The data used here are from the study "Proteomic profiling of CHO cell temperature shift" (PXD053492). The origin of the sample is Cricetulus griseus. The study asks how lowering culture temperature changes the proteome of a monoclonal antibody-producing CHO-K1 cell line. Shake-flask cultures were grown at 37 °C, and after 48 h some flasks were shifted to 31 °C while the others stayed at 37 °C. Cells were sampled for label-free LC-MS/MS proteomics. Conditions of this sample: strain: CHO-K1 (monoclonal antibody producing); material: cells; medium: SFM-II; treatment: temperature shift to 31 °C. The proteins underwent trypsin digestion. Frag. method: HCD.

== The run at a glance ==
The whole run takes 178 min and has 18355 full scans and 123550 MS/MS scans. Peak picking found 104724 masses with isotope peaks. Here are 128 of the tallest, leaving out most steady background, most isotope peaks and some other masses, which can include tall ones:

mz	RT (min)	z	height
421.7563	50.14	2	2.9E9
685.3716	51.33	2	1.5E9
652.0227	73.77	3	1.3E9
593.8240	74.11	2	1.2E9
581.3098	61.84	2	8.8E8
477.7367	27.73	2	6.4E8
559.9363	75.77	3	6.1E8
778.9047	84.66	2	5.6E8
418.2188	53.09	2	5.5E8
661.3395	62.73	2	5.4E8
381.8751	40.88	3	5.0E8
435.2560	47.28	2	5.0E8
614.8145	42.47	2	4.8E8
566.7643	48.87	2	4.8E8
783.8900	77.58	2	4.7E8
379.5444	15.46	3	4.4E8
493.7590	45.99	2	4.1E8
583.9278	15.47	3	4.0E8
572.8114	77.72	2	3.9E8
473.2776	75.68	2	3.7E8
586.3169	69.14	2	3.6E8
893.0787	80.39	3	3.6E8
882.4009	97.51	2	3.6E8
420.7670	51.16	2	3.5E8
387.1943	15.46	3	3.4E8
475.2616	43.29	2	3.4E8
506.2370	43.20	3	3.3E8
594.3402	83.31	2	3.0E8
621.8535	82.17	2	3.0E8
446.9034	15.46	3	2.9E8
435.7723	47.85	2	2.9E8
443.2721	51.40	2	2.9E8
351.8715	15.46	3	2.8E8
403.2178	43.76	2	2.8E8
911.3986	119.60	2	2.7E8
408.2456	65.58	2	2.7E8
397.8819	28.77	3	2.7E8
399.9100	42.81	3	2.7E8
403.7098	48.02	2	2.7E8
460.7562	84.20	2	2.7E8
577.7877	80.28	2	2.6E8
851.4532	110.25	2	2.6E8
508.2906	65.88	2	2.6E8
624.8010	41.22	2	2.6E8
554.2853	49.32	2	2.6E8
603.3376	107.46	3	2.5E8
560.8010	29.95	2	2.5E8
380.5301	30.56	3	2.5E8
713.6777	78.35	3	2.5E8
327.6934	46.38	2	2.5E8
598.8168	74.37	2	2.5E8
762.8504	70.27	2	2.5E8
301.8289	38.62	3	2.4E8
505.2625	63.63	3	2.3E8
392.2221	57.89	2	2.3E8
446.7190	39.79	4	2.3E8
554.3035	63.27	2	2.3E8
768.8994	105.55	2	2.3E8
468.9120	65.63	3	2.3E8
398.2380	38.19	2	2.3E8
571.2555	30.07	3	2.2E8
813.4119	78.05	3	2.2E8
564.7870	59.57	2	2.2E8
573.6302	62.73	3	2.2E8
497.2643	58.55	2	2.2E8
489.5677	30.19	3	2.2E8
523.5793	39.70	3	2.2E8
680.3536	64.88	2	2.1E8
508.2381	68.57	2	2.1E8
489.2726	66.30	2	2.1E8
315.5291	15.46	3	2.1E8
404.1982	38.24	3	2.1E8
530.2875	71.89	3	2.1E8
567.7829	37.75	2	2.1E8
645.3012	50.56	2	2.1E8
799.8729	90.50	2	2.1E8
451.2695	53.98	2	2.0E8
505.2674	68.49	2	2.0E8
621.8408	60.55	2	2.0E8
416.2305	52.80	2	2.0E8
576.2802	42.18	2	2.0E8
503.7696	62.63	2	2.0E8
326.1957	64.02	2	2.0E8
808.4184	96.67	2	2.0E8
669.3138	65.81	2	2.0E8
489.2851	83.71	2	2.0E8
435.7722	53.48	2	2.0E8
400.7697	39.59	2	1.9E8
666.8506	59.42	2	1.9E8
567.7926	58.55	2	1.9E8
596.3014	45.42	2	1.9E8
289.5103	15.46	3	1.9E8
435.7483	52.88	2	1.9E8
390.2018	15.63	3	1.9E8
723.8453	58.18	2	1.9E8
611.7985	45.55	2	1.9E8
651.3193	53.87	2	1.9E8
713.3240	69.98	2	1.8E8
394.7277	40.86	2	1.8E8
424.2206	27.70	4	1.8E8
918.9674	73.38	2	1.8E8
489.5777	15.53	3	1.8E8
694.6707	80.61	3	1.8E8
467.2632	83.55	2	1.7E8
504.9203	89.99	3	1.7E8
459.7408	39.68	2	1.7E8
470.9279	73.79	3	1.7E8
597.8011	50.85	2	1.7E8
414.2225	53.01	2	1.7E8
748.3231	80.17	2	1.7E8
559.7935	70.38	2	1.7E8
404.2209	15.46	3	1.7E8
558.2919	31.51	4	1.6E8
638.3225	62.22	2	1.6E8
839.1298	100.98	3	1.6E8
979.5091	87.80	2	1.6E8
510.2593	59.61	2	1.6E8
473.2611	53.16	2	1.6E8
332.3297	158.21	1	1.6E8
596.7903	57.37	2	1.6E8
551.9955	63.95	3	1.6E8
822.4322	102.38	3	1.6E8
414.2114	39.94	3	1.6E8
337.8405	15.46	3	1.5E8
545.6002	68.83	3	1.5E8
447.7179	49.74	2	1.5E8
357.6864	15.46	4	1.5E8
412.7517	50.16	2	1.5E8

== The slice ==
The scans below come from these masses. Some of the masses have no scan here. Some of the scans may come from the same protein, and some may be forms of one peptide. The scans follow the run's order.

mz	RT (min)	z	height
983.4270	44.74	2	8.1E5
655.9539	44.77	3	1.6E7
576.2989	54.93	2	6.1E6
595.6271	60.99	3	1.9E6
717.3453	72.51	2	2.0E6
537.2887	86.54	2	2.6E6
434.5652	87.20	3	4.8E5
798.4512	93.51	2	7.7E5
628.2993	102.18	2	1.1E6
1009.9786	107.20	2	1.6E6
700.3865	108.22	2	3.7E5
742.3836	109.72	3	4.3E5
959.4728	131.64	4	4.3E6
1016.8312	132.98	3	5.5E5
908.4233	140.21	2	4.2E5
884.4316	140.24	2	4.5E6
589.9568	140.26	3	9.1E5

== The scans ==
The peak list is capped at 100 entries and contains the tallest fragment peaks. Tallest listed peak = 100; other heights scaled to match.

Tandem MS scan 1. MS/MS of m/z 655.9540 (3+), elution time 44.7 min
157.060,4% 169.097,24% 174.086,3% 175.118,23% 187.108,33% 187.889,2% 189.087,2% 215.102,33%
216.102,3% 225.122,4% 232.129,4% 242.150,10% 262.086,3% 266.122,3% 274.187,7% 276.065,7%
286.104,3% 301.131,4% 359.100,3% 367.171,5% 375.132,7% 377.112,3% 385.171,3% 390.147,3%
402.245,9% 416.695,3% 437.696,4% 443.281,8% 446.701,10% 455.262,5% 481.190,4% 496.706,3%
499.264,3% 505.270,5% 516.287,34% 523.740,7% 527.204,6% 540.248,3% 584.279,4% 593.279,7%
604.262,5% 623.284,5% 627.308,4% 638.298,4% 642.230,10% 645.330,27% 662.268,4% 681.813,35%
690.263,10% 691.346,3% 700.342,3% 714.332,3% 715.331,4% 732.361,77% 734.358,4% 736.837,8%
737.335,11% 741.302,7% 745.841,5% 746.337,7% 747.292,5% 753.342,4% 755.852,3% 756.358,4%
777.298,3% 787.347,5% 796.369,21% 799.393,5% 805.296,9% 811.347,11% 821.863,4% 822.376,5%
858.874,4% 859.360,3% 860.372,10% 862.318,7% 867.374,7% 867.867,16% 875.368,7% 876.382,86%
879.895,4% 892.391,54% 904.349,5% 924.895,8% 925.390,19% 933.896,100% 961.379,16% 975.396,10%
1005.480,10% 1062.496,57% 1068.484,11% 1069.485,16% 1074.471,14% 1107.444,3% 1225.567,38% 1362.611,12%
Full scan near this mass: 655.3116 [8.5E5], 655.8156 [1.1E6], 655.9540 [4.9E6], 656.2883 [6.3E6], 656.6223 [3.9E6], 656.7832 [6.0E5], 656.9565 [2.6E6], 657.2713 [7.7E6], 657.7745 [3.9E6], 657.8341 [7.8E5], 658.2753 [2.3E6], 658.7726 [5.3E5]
Putative peptide: VDC[Carbamidomethyl]TQHYGLC[Carbamidomethyl]SENQVR 99%
Fragment ions: {"y1": 175.118, "y2": 274.187, "y3": 402.245, "y4": 516.287, "y5": 645.330, "y6": 732.361, "y7": 892.391, "y7++": 446.701, "y8": 1005.480, "y9": 1062.496, "y10": 1225.567, "y11": 1362.611, "y11++": 681.813, "y12++": 745.841, "y13++": 796.369, "y14++": 876.382, "y15++": 933.896, "b2": 215.102, "b3": 375.132, "b6": 741.302, "b7": 904.349, "b8": 961.379, "b8++": 481.190, "b9": 1074.471, "y4-NH3": 499.264, "y6-NH3": 715.331, "y7-NH3": 875.368, "y7-H2O++": 437.696, "y12-H2O++": 736.837, "y12-NH3++": 737.335, "y14-H2O++": 867.374, "y14-NH3++": 867.867, "y15-H2O++": 924.895, "y15-NH3++": 925.390, "a2": 187.108, "internal C[Carbamidomethyl]T": 262.086, "internal QH": 266.122, "internal DC[Carbamidomethyl]": 276.065, "internal HY": 301.131, "internal DC[Carbamidomethyl]T-H2O": 359.100, "internal TQH": 367.171, "internal DC[Carbamidomethyl]T": 377.112, "internal C[Carbamidomethyl]TQH": 527.204, "y12++ iso1": 746.337}

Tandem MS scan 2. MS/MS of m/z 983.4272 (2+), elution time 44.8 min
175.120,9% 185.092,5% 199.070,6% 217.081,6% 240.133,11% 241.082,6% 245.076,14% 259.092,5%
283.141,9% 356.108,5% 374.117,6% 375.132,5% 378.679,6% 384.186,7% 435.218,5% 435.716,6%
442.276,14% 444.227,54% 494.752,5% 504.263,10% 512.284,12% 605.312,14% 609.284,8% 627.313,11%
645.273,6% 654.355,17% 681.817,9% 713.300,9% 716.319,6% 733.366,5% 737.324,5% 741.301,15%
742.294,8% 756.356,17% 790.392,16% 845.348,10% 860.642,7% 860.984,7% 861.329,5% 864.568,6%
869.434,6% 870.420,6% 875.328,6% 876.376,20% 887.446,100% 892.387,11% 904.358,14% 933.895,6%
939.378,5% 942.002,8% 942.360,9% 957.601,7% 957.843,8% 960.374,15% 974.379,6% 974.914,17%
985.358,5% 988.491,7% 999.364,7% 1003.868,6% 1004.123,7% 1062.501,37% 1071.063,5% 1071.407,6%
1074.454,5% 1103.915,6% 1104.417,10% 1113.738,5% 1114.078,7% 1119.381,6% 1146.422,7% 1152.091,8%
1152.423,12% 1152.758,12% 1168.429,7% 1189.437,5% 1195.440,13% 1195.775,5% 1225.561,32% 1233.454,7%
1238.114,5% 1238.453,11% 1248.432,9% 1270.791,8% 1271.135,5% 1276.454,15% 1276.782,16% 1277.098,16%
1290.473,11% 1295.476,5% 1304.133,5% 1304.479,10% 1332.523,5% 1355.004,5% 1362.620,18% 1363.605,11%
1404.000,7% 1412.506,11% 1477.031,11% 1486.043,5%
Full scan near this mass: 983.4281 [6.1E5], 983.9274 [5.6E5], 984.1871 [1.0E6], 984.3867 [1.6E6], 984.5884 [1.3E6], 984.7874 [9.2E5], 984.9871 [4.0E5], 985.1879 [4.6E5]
The same neutral mass as scan 1, in a different charge state and at about the same time. The peaks in common include that scan's y1, y7, y9, y10, y11, y11++, y14++ and y15++.
Putative peptide: VDC[Carbamidomethyl]TQHYGLC[Carbamidomethyl]SENQVR 99%
Fragment ions: {"y1": 175.120, "y7": 892.387, "y9": 1062.501, "y10": 1225.561, "y11": 1362.620, "y11++": 681.817, "y14++": 876.376, "y15++": 933.895, "b3": 375.132, "b6": 741.301, "b7": 904.358, "b9": 1074.454, "y5-H2O": 627.313, "y12-NH3++": 737.324, "b11-NH3": 1304.479, "a6": 713.300, "parent-NH3++": 974.914}

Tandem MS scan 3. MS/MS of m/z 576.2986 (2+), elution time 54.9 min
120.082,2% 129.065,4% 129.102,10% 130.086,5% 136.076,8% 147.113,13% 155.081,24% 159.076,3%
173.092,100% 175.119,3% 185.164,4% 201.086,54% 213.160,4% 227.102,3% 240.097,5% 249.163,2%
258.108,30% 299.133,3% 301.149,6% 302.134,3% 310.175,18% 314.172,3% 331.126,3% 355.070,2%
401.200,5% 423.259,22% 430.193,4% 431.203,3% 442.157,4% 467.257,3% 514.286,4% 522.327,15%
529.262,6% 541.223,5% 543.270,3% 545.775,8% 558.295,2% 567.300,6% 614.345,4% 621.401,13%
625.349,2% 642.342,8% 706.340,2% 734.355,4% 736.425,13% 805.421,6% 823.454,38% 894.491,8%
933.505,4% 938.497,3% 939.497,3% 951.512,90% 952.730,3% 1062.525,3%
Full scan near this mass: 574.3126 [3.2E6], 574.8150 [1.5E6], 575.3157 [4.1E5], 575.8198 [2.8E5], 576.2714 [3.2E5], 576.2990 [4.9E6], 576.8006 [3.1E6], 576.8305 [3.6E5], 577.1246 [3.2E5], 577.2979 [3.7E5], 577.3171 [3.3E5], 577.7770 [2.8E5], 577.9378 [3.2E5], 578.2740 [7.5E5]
Putative peptide: AEGASDVVLYK 99%
Fragment ions: {"y1": 147.113, "y2": 310.175, "y3": 423.259, "y4": 522.327, "y5": 621.401, "y6": 736.425, "y7": 823.454, "y8": 894.491, "y9": 951.512, "b2": 201.086, "b3": 258.108, "y1-H2O": 129.102, "y1-NH3": 130.086, "y9-H2O": 933.505, "y9-H2O++": 467.257, "b3-H2O": 240.097, "a2": 173.092, "parent-H2O++": 567.300, "internal GA": 129.065, "internal AS": 159.076, "internal VL-CO": 185.164, "internal VL": 213.160, "internal SDV": 302.134, "internal DVV": 314.172, "internal GASD": 331.126, "internal SDVV": 401.200, "Y immonium": 136.076}

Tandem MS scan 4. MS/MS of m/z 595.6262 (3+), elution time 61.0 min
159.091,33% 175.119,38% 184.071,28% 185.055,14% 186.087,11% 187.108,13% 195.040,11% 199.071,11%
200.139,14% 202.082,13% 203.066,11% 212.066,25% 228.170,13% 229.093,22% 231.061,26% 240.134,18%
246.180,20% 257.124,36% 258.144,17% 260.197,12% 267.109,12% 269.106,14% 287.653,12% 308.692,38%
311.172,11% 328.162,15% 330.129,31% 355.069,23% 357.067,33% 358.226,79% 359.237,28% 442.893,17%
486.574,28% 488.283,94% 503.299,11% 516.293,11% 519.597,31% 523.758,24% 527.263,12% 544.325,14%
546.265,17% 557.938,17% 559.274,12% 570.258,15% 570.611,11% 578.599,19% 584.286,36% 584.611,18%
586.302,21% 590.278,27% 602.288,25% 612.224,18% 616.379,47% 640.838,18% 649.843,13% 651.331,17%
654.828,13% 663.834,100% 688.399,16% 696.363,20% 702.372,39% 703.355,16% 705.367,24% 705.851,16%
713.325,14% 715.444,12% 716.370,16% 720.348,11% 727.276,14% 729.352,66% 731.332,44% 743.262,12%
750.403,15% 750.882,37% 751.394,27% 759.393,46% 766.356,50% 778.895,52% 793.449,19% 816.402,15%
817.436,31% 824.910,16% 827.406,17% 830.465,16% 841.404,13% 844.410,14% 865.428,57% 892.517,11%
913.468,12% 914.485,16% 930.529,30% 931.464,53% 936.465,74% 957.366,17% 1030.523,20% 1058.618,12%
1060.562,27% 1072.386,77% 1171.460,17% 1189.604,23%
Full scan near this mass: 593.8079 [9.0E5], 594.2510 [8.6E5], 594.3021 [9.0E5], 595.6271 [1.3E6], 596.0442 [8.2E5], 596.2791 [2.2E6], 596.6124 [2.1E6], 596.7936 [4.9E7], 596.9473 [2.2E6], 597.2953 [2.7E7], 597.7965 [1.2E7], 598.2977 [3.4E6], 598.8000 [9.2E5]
Putative peptide: NNFELHVSQGDHFIK 90%
Fragment ions: {"y2": 260.197, "y4": 544.325, "y6": 716.370, "y8": 931.464, "y9": 1030.523, "y11++": 640.838, "y12++": 705.367, "y13++": 778.895, "y13+++": 519.597, "b2": 229.093, "y7-NH3": 827.406, "y12-H2O++": 696.363, "b2-NH3": 212.066}

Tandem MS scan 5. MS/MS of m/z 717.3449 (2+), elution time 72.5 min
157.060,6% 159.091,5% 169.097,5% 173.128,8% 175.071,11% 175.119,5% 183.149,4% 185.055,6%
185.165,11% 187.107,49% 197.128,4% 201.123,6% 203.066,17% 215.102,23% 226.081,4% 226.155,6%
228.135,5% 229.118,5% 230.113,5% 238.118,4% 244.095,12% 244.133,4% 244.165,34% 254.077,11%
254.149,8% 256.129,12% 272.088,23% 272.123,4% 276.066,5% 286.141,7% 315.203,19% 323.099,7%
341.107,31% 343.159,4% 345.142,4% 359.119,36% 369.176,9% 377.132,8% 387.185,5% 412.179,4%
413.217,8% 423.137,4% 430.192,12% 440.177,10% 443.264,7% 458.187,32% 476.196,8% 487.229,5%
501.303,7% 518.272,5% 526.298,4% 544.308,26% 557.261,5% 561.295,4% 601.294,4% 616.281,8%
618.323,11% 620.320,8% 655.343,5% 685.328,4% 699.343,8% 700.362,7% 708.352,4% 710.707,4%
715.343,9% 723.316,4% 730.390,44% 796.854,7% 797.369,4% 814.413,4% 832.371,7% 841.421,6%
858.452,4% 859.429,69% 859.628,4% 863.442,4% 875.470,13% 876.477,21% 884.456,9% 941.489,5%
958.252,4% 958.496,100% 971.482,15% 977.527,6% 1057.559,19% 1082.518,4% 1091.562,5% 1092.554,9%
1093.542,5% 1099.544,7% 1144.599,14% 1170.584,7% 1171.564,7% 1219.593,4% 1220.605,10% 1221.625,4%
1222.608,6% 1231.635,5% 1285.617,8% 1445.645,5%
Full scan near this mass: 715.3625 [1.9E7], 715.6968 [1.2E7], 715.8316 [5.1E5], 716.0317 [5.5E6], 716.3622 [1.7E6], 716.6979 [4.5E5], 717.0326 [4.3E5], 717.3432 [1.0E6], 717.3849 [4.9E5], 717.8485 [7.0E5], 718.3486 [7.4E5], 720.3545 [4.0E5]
Putative peptide: DSSSVVEWTQAPK 99%
Fragment ions: {"y2": 244.165, "y3": 315.203, "y4": 443.264, "y5": 544.308, "y6": 730.390, "y7": 859.429, "y8": 958.496, "y9": 1057.559, "y10": 1144.599, "y11": 1231.635, "b2": 203.066, "b4": 377.132, "b5": 476.196, "y2-H2O": 226.155, "y5-H2O": 526.298, "y7-H2O": 841.421, "b2-H2O": 185.055, "b3-H2O": 272.088, "b4-H2O": 359.119, "b5-H2O": 458.187, "b6-H2O": 557.261, "a2": 175.071, "parent-H2O++": 708.352, "internal AP": 169.097, "internal SV": 187.107, "internal VE-CO": 201.123, "internal VE": 229.118, "internal TQ": 230.113, "internal WTQA": 487.229, "W immonium": 159.091}
Apparently also in the isolation window: DVATVAFC[Carbamidomethyl]DAQSTQEIHEK, 3+, precursor 717.00. Ions: b2 215.102, b3 286.141, b4 387.185, y3 413.217, y5 655.343, y8 971.482, y9 1099.544

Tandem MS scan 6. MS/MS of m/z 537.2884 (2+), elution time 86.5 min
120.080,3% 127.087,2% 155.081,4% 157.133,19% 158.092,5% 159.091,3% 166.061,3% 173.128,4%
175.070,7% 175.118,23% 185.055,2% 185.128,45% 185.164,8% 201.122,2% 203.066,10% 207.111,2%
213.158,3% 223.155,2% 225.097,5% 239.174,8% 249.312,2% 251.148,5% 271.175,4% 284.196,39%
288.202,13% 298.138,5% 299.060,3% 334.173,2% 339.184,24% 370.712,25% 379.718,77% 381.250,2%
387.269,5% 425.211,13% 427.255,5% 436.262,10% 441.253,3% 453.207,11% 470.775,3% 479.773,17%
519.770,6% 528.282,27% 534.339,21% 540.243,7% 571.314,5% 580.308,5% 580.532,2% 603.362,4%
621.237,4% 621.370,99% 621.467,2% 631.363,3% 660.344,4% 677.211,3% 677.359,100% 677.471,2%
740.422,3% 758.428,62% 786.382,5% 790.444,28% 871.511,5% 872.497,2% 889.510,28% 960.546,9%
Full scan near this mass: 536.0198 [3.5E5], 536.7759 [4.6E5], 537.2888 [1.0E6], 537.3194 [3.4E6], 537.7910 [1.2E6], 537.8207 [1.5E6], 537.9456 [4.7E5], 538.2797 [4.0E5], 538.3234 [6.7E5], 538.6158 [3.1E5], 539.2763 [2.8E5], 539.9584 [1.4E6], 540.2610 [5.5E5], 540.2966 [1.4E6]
Putative peptide: DSLHSFVLR 99%
Fragment ions: {"y1": 175.118, "y2": 288.202, "y3": 387.269, "y4": 534.339, "y5": 621.370, "y6": 758.428, "y6++": 379.718, "y7": 871.511, "y7++": 436.262, "y8++": 479.773, "b2": 203.066, "b4": 453.207, "b5": 540.243, "b7": 786.382, "y1-NH3": 158.092, "y2-NH3": 271.175, "y5-H2O": 603.362, "y6-H2O": 740.422, "y6-H2O++": 370.712, "y7-H2O++": 427.255, "y8-H2O++": 470.775, "b2-H2O": 185.055, "b3-H2O": 298.138, "a2": 175.070, "a4": 425.211, "parent-H2O++": 528.282, "internal SL-CO": 173.128, "internal VL-CO": 185.164, "internal SL": 201.122, "internal VL": 213.158, "internal LH-CO": 223.155, "internal HS": 225.097, "internal LH": 251.148, "internal SFV": 334.173, "F immonium": 120.080}

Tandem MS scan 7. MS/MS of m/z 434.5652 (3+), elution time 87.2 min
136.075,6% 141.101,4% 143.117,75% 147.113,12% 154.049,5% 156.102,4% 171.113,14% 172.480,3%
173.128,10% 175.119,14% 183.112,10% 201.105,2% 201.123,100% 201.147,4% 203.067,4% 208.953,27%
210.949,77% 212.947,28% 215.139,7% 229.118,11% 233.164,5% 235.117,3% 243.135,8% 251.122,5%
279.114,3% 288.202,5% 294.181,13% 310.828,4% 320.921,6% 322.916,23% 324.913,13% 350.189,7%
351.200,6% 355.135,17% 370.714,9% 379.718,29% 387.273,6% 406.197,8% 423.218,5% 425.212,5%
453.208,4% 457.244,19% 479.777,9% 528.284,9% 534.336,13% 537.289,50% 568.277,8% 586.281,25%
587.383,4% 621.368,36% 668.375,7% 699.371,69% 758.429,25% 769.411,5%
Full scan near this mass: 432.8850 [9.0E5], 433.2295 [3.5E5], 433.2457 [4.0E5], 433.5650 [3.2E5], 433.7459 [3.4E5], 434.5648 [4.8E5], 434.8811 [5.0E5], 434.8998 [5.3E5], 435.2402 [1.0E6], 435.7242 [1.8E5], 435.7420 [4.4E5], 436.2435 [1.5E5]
Relative to scan 6, the neutral mass is about 228.11 Da heavier. Shared peaks include scan 6's y1, y2, y3, y4, y5, y6, y6++ and y8++.
Putative peptide: DLDSLHSFVLR 99%
Fragment ions: {"y1": 175.119, "y2": 288.202, "y3": 387.273, "y4": 534.336, "y5": 621.368, "y6": 758.429, "y6++": 379.718, "y8++": 479.777, "y9++": 537.289, "b2": 229.118, "y6-H2O++": 370.714, "y9-H2O++": 528.284, "a2": 201.123, "internal SLHS": 425.212, "internal DSLH": 453.208}

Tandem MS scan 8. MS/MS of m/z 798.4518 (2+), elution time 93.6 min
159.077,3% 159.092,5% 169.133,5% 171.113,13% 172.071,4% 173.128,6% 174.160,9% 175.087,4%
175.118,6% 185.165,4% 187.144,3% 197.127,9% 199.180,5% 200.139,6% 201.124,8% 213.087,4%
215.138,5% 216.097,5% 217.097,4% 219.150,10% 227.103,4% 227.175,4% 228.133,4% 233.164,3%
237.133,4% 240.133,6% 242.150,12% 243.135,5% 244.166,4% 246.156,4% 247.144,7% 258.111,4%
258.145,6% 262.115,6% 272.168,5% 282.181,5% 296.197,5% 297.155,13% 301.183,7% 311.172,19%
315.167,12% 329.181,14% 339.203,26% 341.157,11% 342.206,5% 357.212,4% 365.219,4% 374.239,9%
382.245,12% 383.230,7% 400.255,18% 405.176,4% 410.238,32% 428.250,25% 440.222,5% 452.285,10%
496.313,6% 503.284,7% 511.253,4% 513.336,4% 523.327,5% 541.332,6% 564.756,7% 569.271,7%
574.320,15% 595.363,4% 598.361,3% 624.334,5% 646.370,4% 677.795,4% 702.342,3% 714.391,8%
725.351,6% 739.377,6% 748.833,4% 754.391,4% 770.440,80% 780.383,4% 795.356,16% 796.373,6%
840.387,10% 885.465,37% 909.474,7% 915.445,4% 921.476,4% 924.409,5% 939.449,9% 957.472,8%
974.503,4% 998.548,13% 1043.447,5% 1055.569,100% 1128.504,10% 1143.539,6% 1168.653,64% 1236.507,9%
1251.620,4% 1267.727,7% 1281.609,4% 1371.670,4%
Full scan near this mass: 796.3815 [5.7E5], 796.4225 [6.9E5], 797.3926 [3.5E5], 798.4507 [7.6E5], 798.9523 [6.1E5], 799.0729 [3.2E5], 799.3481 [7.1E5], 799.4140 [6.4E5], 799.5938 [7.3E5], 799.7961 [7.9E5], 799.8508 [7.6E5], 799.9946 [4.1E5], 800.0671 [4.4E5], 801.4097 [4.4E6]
Putative peptide: LGASVIGIDPVAENIK 99%
Fragment ions: {"y3": 374.239, "y4": 503.284, "y5": 574.320, "y7": 770.440, "y8": 885.465, "y9": 998.548, "y10": 1055.569, "y11": 1168.653, "y12": 1267.727, "b2": 171.113, "b3": 242.150, "b4": 329.181, "b5": 428.250, "b6": 541.332, "b7": 598.361, "y3-NH3": 357.212, "b4-H2O": 311.172, "b5-H2O": 410.238, "b6-H2O": 523.327, "a5": 400.255, "a6": 513.336, "internal AS": 159.077, "internal PV-CO": 169.133, "internal PV": 197.127, "internal NI-CO": 200.139, "internal DP": 213.087, "internal GAS": 216.097, "internal NI": 228.133, "internal ASV-H2O": 240.133, "internal ASV": 258.145, "internal GASV": 315.167, "internal PVAEN": 511.253, "internal PVAENI": 624.334}

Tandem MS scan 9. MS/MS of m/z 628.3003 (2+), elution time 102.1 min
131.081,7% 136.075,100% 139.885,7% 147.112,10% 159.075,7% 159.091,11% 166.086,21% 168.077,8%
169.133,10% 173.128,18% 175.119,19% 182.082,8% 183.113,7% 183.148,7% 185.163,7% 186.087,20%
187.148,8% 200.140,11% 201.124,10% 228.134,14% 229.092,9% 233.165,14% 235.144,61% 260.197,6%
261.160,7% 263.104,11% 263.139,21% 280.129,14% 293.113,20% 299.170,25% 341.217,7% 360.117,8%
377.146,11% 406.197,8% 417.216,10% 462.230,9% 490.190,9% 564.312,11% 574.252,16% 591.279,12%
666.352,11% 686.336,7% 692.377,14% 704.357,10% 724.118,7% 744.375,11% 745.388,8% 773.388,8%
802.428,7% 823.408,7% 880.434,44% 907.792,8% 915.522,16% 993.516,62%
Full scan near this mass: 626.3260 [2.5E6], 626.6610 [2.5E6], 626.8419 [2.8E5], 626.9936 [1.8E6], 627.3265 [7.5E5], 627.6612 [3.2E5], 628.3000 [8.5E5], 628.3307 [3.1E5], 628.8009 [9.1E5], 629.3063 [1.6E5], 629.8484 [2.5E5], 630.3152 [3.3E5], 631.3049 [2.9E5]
Putative peptide: QGLYELSANNF 99%
Fragment ions: {"y1": 166.086, "y2": 280.129, "b2": 186.087, "b3": 299.170, "b4": 462.230, "b5": 591.279, "b6": 704.357, "y2-NH3": 263.104, "y3-NH3": 377.146, "b2-H2O": 168.077, "b5-NH3": 574.252, "b7-H2O": 773.388, "internal LYE": 406.197, "Y immonium": 136.075}

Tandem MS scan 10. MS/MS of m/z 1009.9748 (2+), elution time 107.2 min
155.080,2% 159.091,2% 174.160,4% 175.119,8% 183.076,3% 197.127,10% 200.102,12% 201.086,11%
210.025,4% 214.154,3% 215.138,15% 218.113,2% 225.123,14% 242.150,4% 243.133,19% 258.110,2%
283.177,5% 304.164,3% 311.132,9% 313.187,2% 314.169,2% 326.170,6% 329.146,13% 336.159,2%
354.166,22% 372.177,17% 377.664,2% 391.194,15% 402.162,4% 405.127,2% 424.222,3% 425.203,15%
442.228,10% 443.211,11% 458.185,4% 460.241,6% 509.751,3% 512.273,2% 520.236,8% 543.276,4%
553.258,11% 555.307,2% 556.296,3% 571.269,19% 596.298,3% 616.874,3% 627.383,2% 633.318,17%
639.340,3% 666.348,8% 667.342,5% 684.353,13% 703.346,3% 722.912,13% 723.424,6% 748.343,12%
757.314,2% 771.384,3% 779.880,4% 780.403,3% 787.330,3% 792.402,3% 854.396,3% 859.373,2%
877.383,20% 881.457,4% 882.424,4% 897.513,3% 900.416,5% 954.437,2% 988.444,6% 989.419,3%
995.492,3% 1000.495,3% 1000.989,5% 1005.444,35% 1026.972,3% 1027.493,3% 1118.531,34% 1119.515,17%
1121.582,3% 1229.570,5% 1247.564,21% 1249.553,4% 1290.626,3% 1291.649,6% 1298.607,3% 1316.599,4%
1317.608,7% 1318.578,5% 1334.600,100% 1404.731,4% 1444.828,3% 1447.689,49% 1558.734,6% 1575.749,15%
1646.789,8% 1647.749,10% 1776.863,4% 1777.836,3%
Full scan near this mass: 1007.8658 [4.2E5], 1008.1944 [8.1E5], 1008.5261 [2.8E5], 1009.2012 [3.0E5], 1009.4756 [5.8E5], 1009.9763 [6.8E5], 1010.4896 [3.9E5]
Putative peptide: unknown
Several fragments fit a peptide of similar m/z: ELEAQISELQEDLESER, 2+, precursor 1009.48. Ions: y1 175.119, b2 243.133, y2 304.164, b3 372.177, y3 391.194, b4 443.211, y4 520.236, b5 571.269, y5 633.318, b6 684.353, y6 748.343, b7 771.384, y8 1005.444, y9 1118.531, y11 1334.600, y12 1447.689, y13 1575.749, y14 1646.789

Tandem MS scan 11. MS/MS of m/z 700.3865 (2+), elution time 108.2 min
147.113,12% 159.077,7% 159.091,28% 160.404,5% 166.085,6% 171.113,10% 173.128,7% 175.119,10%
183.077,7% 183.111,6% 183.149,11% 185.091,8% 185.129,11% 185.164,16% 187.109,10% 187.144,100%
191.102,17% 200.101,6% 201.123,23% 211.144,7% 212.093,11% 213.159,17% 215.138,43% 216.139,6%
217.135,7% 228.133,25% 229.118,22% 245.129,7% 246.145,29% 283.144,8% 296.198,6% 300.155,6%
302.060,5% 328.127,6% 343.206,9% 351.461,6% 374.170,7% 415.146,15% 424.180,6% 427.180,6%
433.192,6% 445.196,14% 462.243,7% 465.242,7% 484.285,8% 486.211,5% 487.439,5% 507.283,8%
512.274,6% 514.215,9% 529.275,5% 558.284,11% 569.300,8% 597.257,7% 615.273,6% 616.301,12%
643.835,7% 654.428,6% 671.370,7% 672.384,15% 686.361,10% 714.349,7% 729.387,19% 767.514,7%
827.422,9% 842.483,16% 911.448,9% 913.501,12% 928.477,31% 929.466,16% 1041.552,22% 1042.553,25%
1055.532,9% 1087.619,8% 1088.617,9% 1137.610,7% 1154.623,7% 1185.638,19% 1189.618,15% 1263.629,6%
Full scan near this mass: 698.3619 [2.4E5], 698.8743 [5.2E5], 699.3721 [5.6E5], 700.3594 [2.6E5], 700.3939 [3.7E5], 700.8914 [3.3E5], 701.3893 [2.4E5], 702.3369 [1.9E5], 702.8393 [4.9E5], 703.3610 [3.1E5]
Putative peptide: LPFEALLSADAPR 90%
Fragment ions: {"y1": 175.119, "y3": 343.206, "y5": 529.275, "y6": 616.301, "y7": 729.387, "y8": 842.483, "y9": 913.501, "y10": 1042.553, "y11": 1189.618, "y12++": 643.835, "b2": 211.144, "b5": 558.284, "b6": 671.370, "a2": 183.149}

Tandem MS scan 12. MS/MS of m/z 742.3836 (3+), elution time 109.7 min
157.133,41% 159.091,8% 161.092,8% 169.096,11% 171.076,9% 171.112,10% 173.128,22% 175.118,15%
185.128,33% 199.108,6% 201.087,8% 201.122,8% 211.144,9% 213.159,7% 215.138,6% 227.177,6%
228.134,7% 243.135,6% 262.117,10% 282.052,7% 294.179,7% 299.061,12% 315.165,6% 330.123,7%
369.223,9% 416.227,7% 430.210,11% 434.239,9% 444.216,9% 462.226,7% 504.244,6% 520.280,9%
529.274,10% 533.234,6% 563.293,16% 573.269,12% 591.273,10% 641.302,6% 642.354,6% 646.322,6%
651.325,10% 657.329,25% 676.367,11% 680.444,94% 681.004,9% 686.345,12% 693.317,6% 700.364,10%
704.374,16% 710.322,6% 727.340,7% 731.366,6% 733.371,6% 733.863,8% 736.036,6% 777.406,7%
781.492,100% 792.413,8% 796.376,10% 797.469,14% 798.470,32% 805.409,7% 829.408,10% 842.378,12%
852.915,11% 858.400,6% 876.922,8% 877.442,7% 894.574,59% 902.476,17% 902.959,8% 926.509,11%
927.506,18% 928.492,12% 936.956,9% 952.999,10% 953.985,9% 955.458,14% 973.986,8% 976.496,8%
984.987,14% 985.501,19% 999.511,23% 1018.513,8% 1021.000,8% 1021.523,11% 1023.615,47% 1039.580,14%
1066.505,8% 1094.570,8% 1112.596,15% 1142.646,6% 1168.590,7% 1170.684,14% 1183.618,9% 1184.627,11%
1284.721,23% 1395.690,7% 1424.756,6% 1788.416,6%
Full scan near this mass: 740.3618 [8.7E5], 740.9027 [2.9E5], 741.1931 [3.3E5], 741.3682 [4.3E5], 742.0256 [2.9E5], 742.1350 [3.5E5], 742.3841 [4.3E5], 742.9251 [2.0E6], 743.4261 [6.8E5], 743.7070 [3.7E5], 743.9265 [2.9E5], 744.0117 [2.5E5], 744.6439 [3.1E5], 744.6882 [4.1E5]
Putative peptide: ALAPTW[Dioxidation]EQLALGLEHSETVK 85%; or something else 15%
Fragment ions: {"y5": 563.293, "y6": 700.364, "y7": 829.408, "y9": 999.511, "y10": 1112.596, "y11": 1183.618, "y13": 1424.756, "y14++": 777.406, "y16++": 936.956, "y17++": 985.501, "y17+++": 657.329, "y18++": 1021.000, "b2": 185.128, "y10-H2O": 1094.570, "y13-NH3++": 704.374, "y15-H2O++": 877.442, "y17-H2O++": 976.496, "a2": 157.133, "W immonium": 159.091, "y11 iso1": 1184.627}

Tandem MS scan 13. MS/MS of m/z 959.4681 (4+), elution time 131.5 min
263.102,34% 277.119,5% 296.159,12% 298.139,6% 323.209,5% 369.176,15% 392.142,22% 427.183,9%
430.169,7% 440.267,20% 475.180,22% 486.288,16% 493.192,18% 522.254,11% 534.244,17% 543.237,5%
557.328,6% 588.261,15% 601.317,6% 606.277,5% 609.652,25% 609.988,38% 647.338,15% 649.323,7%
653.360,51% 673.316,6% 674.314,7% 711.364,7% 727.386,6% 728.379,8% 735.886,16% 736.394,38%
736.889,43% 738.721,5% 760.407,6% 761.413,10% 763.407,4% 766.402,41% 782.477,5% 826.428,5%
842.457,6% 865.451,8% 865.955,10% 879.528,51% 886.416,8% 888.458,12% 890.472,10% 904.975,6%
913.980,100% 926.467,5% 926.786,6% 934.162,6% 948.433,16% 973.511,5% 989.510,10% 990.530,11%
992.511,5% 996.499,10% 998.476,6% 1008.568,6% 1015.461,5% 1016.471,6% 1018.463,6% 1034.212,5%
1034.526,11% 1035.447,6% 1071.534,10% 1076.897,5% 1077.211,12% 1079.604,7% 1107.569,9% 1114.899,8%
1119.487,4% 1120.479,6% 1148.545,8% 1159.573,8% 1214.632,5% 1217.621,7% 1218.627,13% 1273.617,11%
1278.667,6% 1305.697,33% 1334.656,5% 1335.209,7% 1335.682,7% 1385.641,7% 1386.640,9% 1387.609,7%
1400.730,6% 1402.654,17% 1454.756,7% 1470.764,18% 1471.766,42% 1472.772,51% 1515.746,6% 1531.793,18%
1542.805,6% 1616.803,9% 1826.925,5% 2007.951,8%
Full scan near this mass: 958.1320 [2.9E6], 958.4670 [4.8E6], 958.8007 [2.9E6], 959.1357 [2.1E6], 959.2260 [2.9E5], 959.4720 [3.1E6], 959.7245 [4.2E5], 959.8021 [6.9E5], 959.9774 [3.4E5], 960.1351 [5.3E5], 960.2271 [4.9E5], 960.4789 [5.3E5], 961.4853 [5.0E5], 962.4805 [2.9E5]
Putative peptide: DFETLENWMLQ[Deamidated]TLKEEPPTPEPEAEPPKAPELK 55%; or DFETLENWMLQTLKEEPPTPEPEAEPPKAPELK selected as M+1 10%; or something else 35%
The extra dalton could be deamidation or an isotope peak.
Fragment ions (top candidate): {"y4": 486.288, "y5": 557.328, "y7": 782.477, "y8": 879.528, "y8++": 440.267, "y9": 1008.568, "y10": 1079.604, "y12": 1305.697, "y12++": 653.360, "y14": 1531.793, "y14++": 766.402, "y16++": 865.451, "y17": 1826.925, "y17++": 913.980, "y17+++": 609.652, "y23++": 1278.667, "y24++": 1335.209, "y24+++": 890.472, "y25++": 1400.730, "y25+++": 934.162, "y28+++": 1077.211, "y29+++": 1114.899, "b2": 263.102, "b3": 392.142, "b4": 493.192, "b5": 606.277, "b8": 1035.447, "y17-H2O++": 904.975, "b4-H2O": 475.180, "b5-H2O": 588.261, "internal FE": 277.119, "internal PPT": 296.159, "internal PEA": 298.139, "internal PPK": 323.209, "internal EPEA": 427.183, "internal ENW": 430.169, "internal PPTPE": 522.254, "y17+++ iso1": 609.988, "y16++ iso1": 865.955}

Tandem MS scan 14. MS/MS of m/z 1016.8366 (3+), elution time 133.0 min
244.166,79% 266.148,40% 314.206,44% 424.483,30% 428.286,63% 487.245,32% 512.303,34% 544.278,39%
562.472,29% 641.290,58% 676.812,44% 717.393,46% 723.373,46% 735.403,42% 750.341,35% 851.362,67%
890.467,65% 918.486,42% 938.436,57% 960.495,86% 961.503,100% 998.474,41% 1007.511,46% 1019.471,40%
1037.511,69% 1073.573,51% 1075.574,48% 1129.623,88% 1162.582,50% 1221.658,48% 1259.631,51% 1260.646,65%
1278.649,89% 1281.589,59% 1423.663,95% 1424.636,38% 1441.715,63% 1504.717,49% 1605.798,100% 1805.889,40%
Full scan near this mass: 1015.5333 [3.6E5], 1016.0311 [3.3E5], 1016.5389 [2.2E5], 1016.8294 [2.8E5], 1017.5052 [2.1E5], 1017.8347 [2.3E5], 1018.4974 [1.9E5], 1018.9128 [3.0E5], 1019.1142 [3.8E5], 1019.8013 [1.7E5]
Putative peptide: ADVIHACDIVEDAAIAYGYNNIQMTLPK 90%
Fragment ions: {"y2": 244.166, "y6": 717.393, "y11": 1278.649, "y12": 1441.715, "b9": 938.436, "b10": 1037.511, "b12": 1281.589, "b12++": 641.290, "b13++": 676.812, "b14": 1423.663, "y11-H2O": 1260.646}

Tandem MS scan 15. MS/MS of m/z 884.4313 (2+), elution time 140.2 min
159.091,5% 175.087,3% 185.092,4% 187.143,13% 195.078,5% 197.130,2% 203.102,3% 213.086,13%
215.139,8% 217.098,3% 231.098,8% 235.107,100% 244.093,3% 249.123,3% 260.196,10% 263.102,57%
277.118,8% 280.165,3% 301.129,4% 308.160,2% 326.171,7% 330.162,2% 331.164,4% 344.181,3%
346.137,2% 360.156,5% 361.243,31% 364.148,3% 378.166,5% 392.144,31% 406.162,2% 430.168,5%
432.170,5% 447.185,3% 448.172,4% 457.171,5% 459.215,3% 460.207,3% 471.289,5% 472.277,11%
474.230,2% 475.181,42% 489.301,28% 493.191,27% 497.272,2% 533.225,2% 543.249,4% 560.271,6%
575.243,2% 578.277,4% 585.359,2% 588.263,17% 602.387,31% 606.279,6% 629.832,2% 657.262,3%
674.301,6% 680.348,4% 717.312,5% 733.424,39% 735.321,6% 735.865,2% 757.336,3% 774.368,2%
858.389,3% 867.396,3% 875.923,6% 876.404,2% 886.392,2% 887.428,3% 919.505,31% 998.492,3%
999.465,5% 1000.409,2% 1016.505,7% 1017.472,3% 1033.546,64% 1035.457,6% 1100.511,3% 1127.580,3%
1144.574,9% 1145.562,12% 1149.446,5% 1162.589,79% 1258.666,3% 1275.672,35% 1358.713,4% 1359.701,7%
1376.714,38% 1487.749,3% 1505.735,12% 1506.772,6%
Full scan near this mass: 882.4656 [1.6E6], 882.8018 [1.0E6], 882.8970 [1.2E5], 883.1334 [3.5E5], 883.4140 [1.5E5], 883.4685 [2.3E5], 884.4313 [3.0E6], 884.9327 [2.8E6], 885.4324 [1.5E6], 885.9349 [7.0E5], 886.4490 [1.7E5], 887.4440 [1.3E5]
Putative peptide: DFETLENWMLQTLK 99%
Fragment ions: {"y2": 260.196, "y3": 361.243, "y4": 489.301, "y5": 602.387, "y6": 733.424, "y7": 919.505, "y8": 1033.546, "y9": 1162.589, "y10": 1275.672, "y11": 1376.714, "b2": 263.102, "b3": 392.144, "b4": 493.191, "b5": 606.279, "b6": 735.321, "y4-H2O": 471.289, "y4-NH3": 472.277, "y5-NH3": 585.359, "y9-H2O": 1144.574, "y9-NH3": 1145.562, "y10-NH3++": 629.832, "y11-H2O": 1358.713, "y11-NH3": 1359.701, "y11-NH3++": 680.348, "y12-H2O": 1487.749, "b4-H2O": 475.181, "b5-H2O": 588.263, "b6-H2O": 717.312, "b9-NH3": 1149.446, "a2": 235.107, "a3": 364.148, "a5": 578.277, "parent-NH3++": 875.923, "internal TL-CO": 187.143, "internal ET-CO": 203.102, "internal ET-H2O": 213.086, "internal TL": 215.139, "internal ET": 231.098, "internal EN": 244.093, "internal FE-CO": 249.123, "internal FE": 277.118, "internal NW": 301.129, "internal ETL-H2O": 326.171, "internal ETL": 344.181, "internal FET-H2O": 360.156, "internal FET": 378.166, "internal ENW": 430.168, "internal NWM": 432.170, "W immonium": 159.091}

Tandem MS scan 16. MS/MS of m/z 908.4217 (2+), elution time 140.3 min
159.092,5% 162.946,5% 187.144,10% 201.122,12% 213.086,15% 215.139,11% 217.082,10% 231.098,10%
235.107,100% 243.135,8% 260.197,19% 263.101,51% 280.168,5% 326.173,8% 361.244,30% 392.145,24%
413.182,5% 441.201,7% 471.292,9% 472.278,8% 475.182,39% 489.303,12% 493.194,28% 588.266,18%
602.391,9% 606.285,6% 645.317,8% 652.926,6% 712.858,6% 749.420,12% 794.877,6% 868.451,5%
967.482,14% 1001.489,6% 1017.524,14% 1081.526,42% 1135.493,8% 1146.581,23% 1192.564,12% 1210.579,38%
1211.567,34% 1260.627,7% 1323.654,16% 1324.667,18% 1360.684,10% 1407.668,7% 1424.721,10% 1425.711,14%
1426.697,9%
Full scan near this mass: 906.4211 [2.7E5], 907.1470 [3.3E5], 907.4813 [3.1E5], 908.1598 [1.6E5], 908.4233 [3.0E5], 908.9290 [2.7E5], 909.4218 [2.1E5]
Relative to scan 15, this peptide measures about 47.98 Da heavier. The peaks in common include scan 15's b2, b3, b4, b5, y2, y3, y4 and y5. Shifted by that mass: that scan's y7 to 967.482, y8 to 1081.526, y9 to 1210.579, y10 to 1323.654, y11 to 1424.721.
Putative peptide: DFETLENW[Dioxidation]M[Oxidation]LQTLK 90%
Fragment ions: {"y2": 260.197, "y3": 361.244, "y4": 489.303, "y5": 602.391, "y6": 749.420, "y7": 967.482, "y8": 1081.526, "y9": 1210.579, "y10": 1323.654, "y11": 1424.721, "y11++": 712.858, "b2": 263.101, "b3": 392.145, "b4": 493.194, "b5": 606.285, "y4-H2O": 471.292, "y4-NH3": 472.278, "y9-CH4SO": 1146.581, "y9-H2O": 1192.564, "y11-NH3": 1407.668, "b4-H2O": 475.182, "b5-H2O": 588.266, "a2": 235.107, "internal TL-CO": 187.144, "internal ET-H2O": 213.086, "internal TL": 215.139, "internal ET": 231.098, "internal LE": 243.135, "W immonium": 159.092, "y10 iso1": 1324.667}

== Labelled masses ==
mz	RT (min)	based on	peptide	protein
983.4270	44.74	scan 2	VDC[Carbamidomethyl]TQHYGLC[Carbamidomethyl]SENQVR	Txndc5
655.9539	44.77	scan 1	VDC[Carbamidomethyl]TQHYGLC[Carbamidomethyl]SENQVR	Txndc5
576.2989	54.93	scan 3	AEGASDVVLYK	Farsb
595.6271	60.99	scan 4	NNFELHVSQGDHFIK	Txndc5
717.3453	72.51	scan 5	DSSSVVEWTQAPK	Tbc1d15
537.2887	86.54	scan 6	DSLHSFVLR	Txndc5
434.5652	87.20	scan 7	DLDSLHSFVLR	Txndc5
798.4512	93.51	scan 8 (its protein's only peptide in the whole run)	LGASVIGIDPVAENIK	Coq3 (rests on one peptide)
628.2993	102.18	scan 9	QGLYELSANNF	Txndc5
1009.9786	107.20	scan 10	unlabelled	-
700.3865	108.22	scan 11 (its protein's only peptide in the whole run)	LPFEALLSADAPR	Samd8 (rests on one peptide)
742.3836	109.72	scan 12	ALAPTW[Dioxidation]EQLALGLEHSETVK	Txndc5
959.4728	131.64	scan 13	DFETLENWMLQ[Deamidated]TLKEEPPTPEPEAEPPKAPELK (uncertain)	Txndc5, if the peptide is right
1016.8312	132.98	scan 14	ADVIHACDIVEDAAIAYGYNNIQMTLPK	Farsb
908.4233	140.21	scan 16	DFETLENW[Dioxidation]M[Oxidation]LQTLK	Txndc5
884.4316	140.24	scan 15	DFETLENWMLQTLK	Txndc5
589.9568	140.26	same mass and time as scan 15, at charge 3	DFETLENWMLQTLK	Txndc5

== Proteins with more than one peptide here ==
- Scans 1, 2, 4, 6, 7, 9, 12, 15 and 16: 7 peptides of Thioredoxin domain-containing protein 5 (Txndc5, A0A8C2N4D5). These scans cover residues 142-155, 175-197, 208-227, 231-246 and 401-411 of its 417 residues. Scan 13 may belong here too.
- Scans 3 and 14: 2 peptides of Phenylalanine--tRNA ligase beta subunit (Farsb, G3IBQ9). These scans cover residues 54-64 and 356-383 of its 589 residues.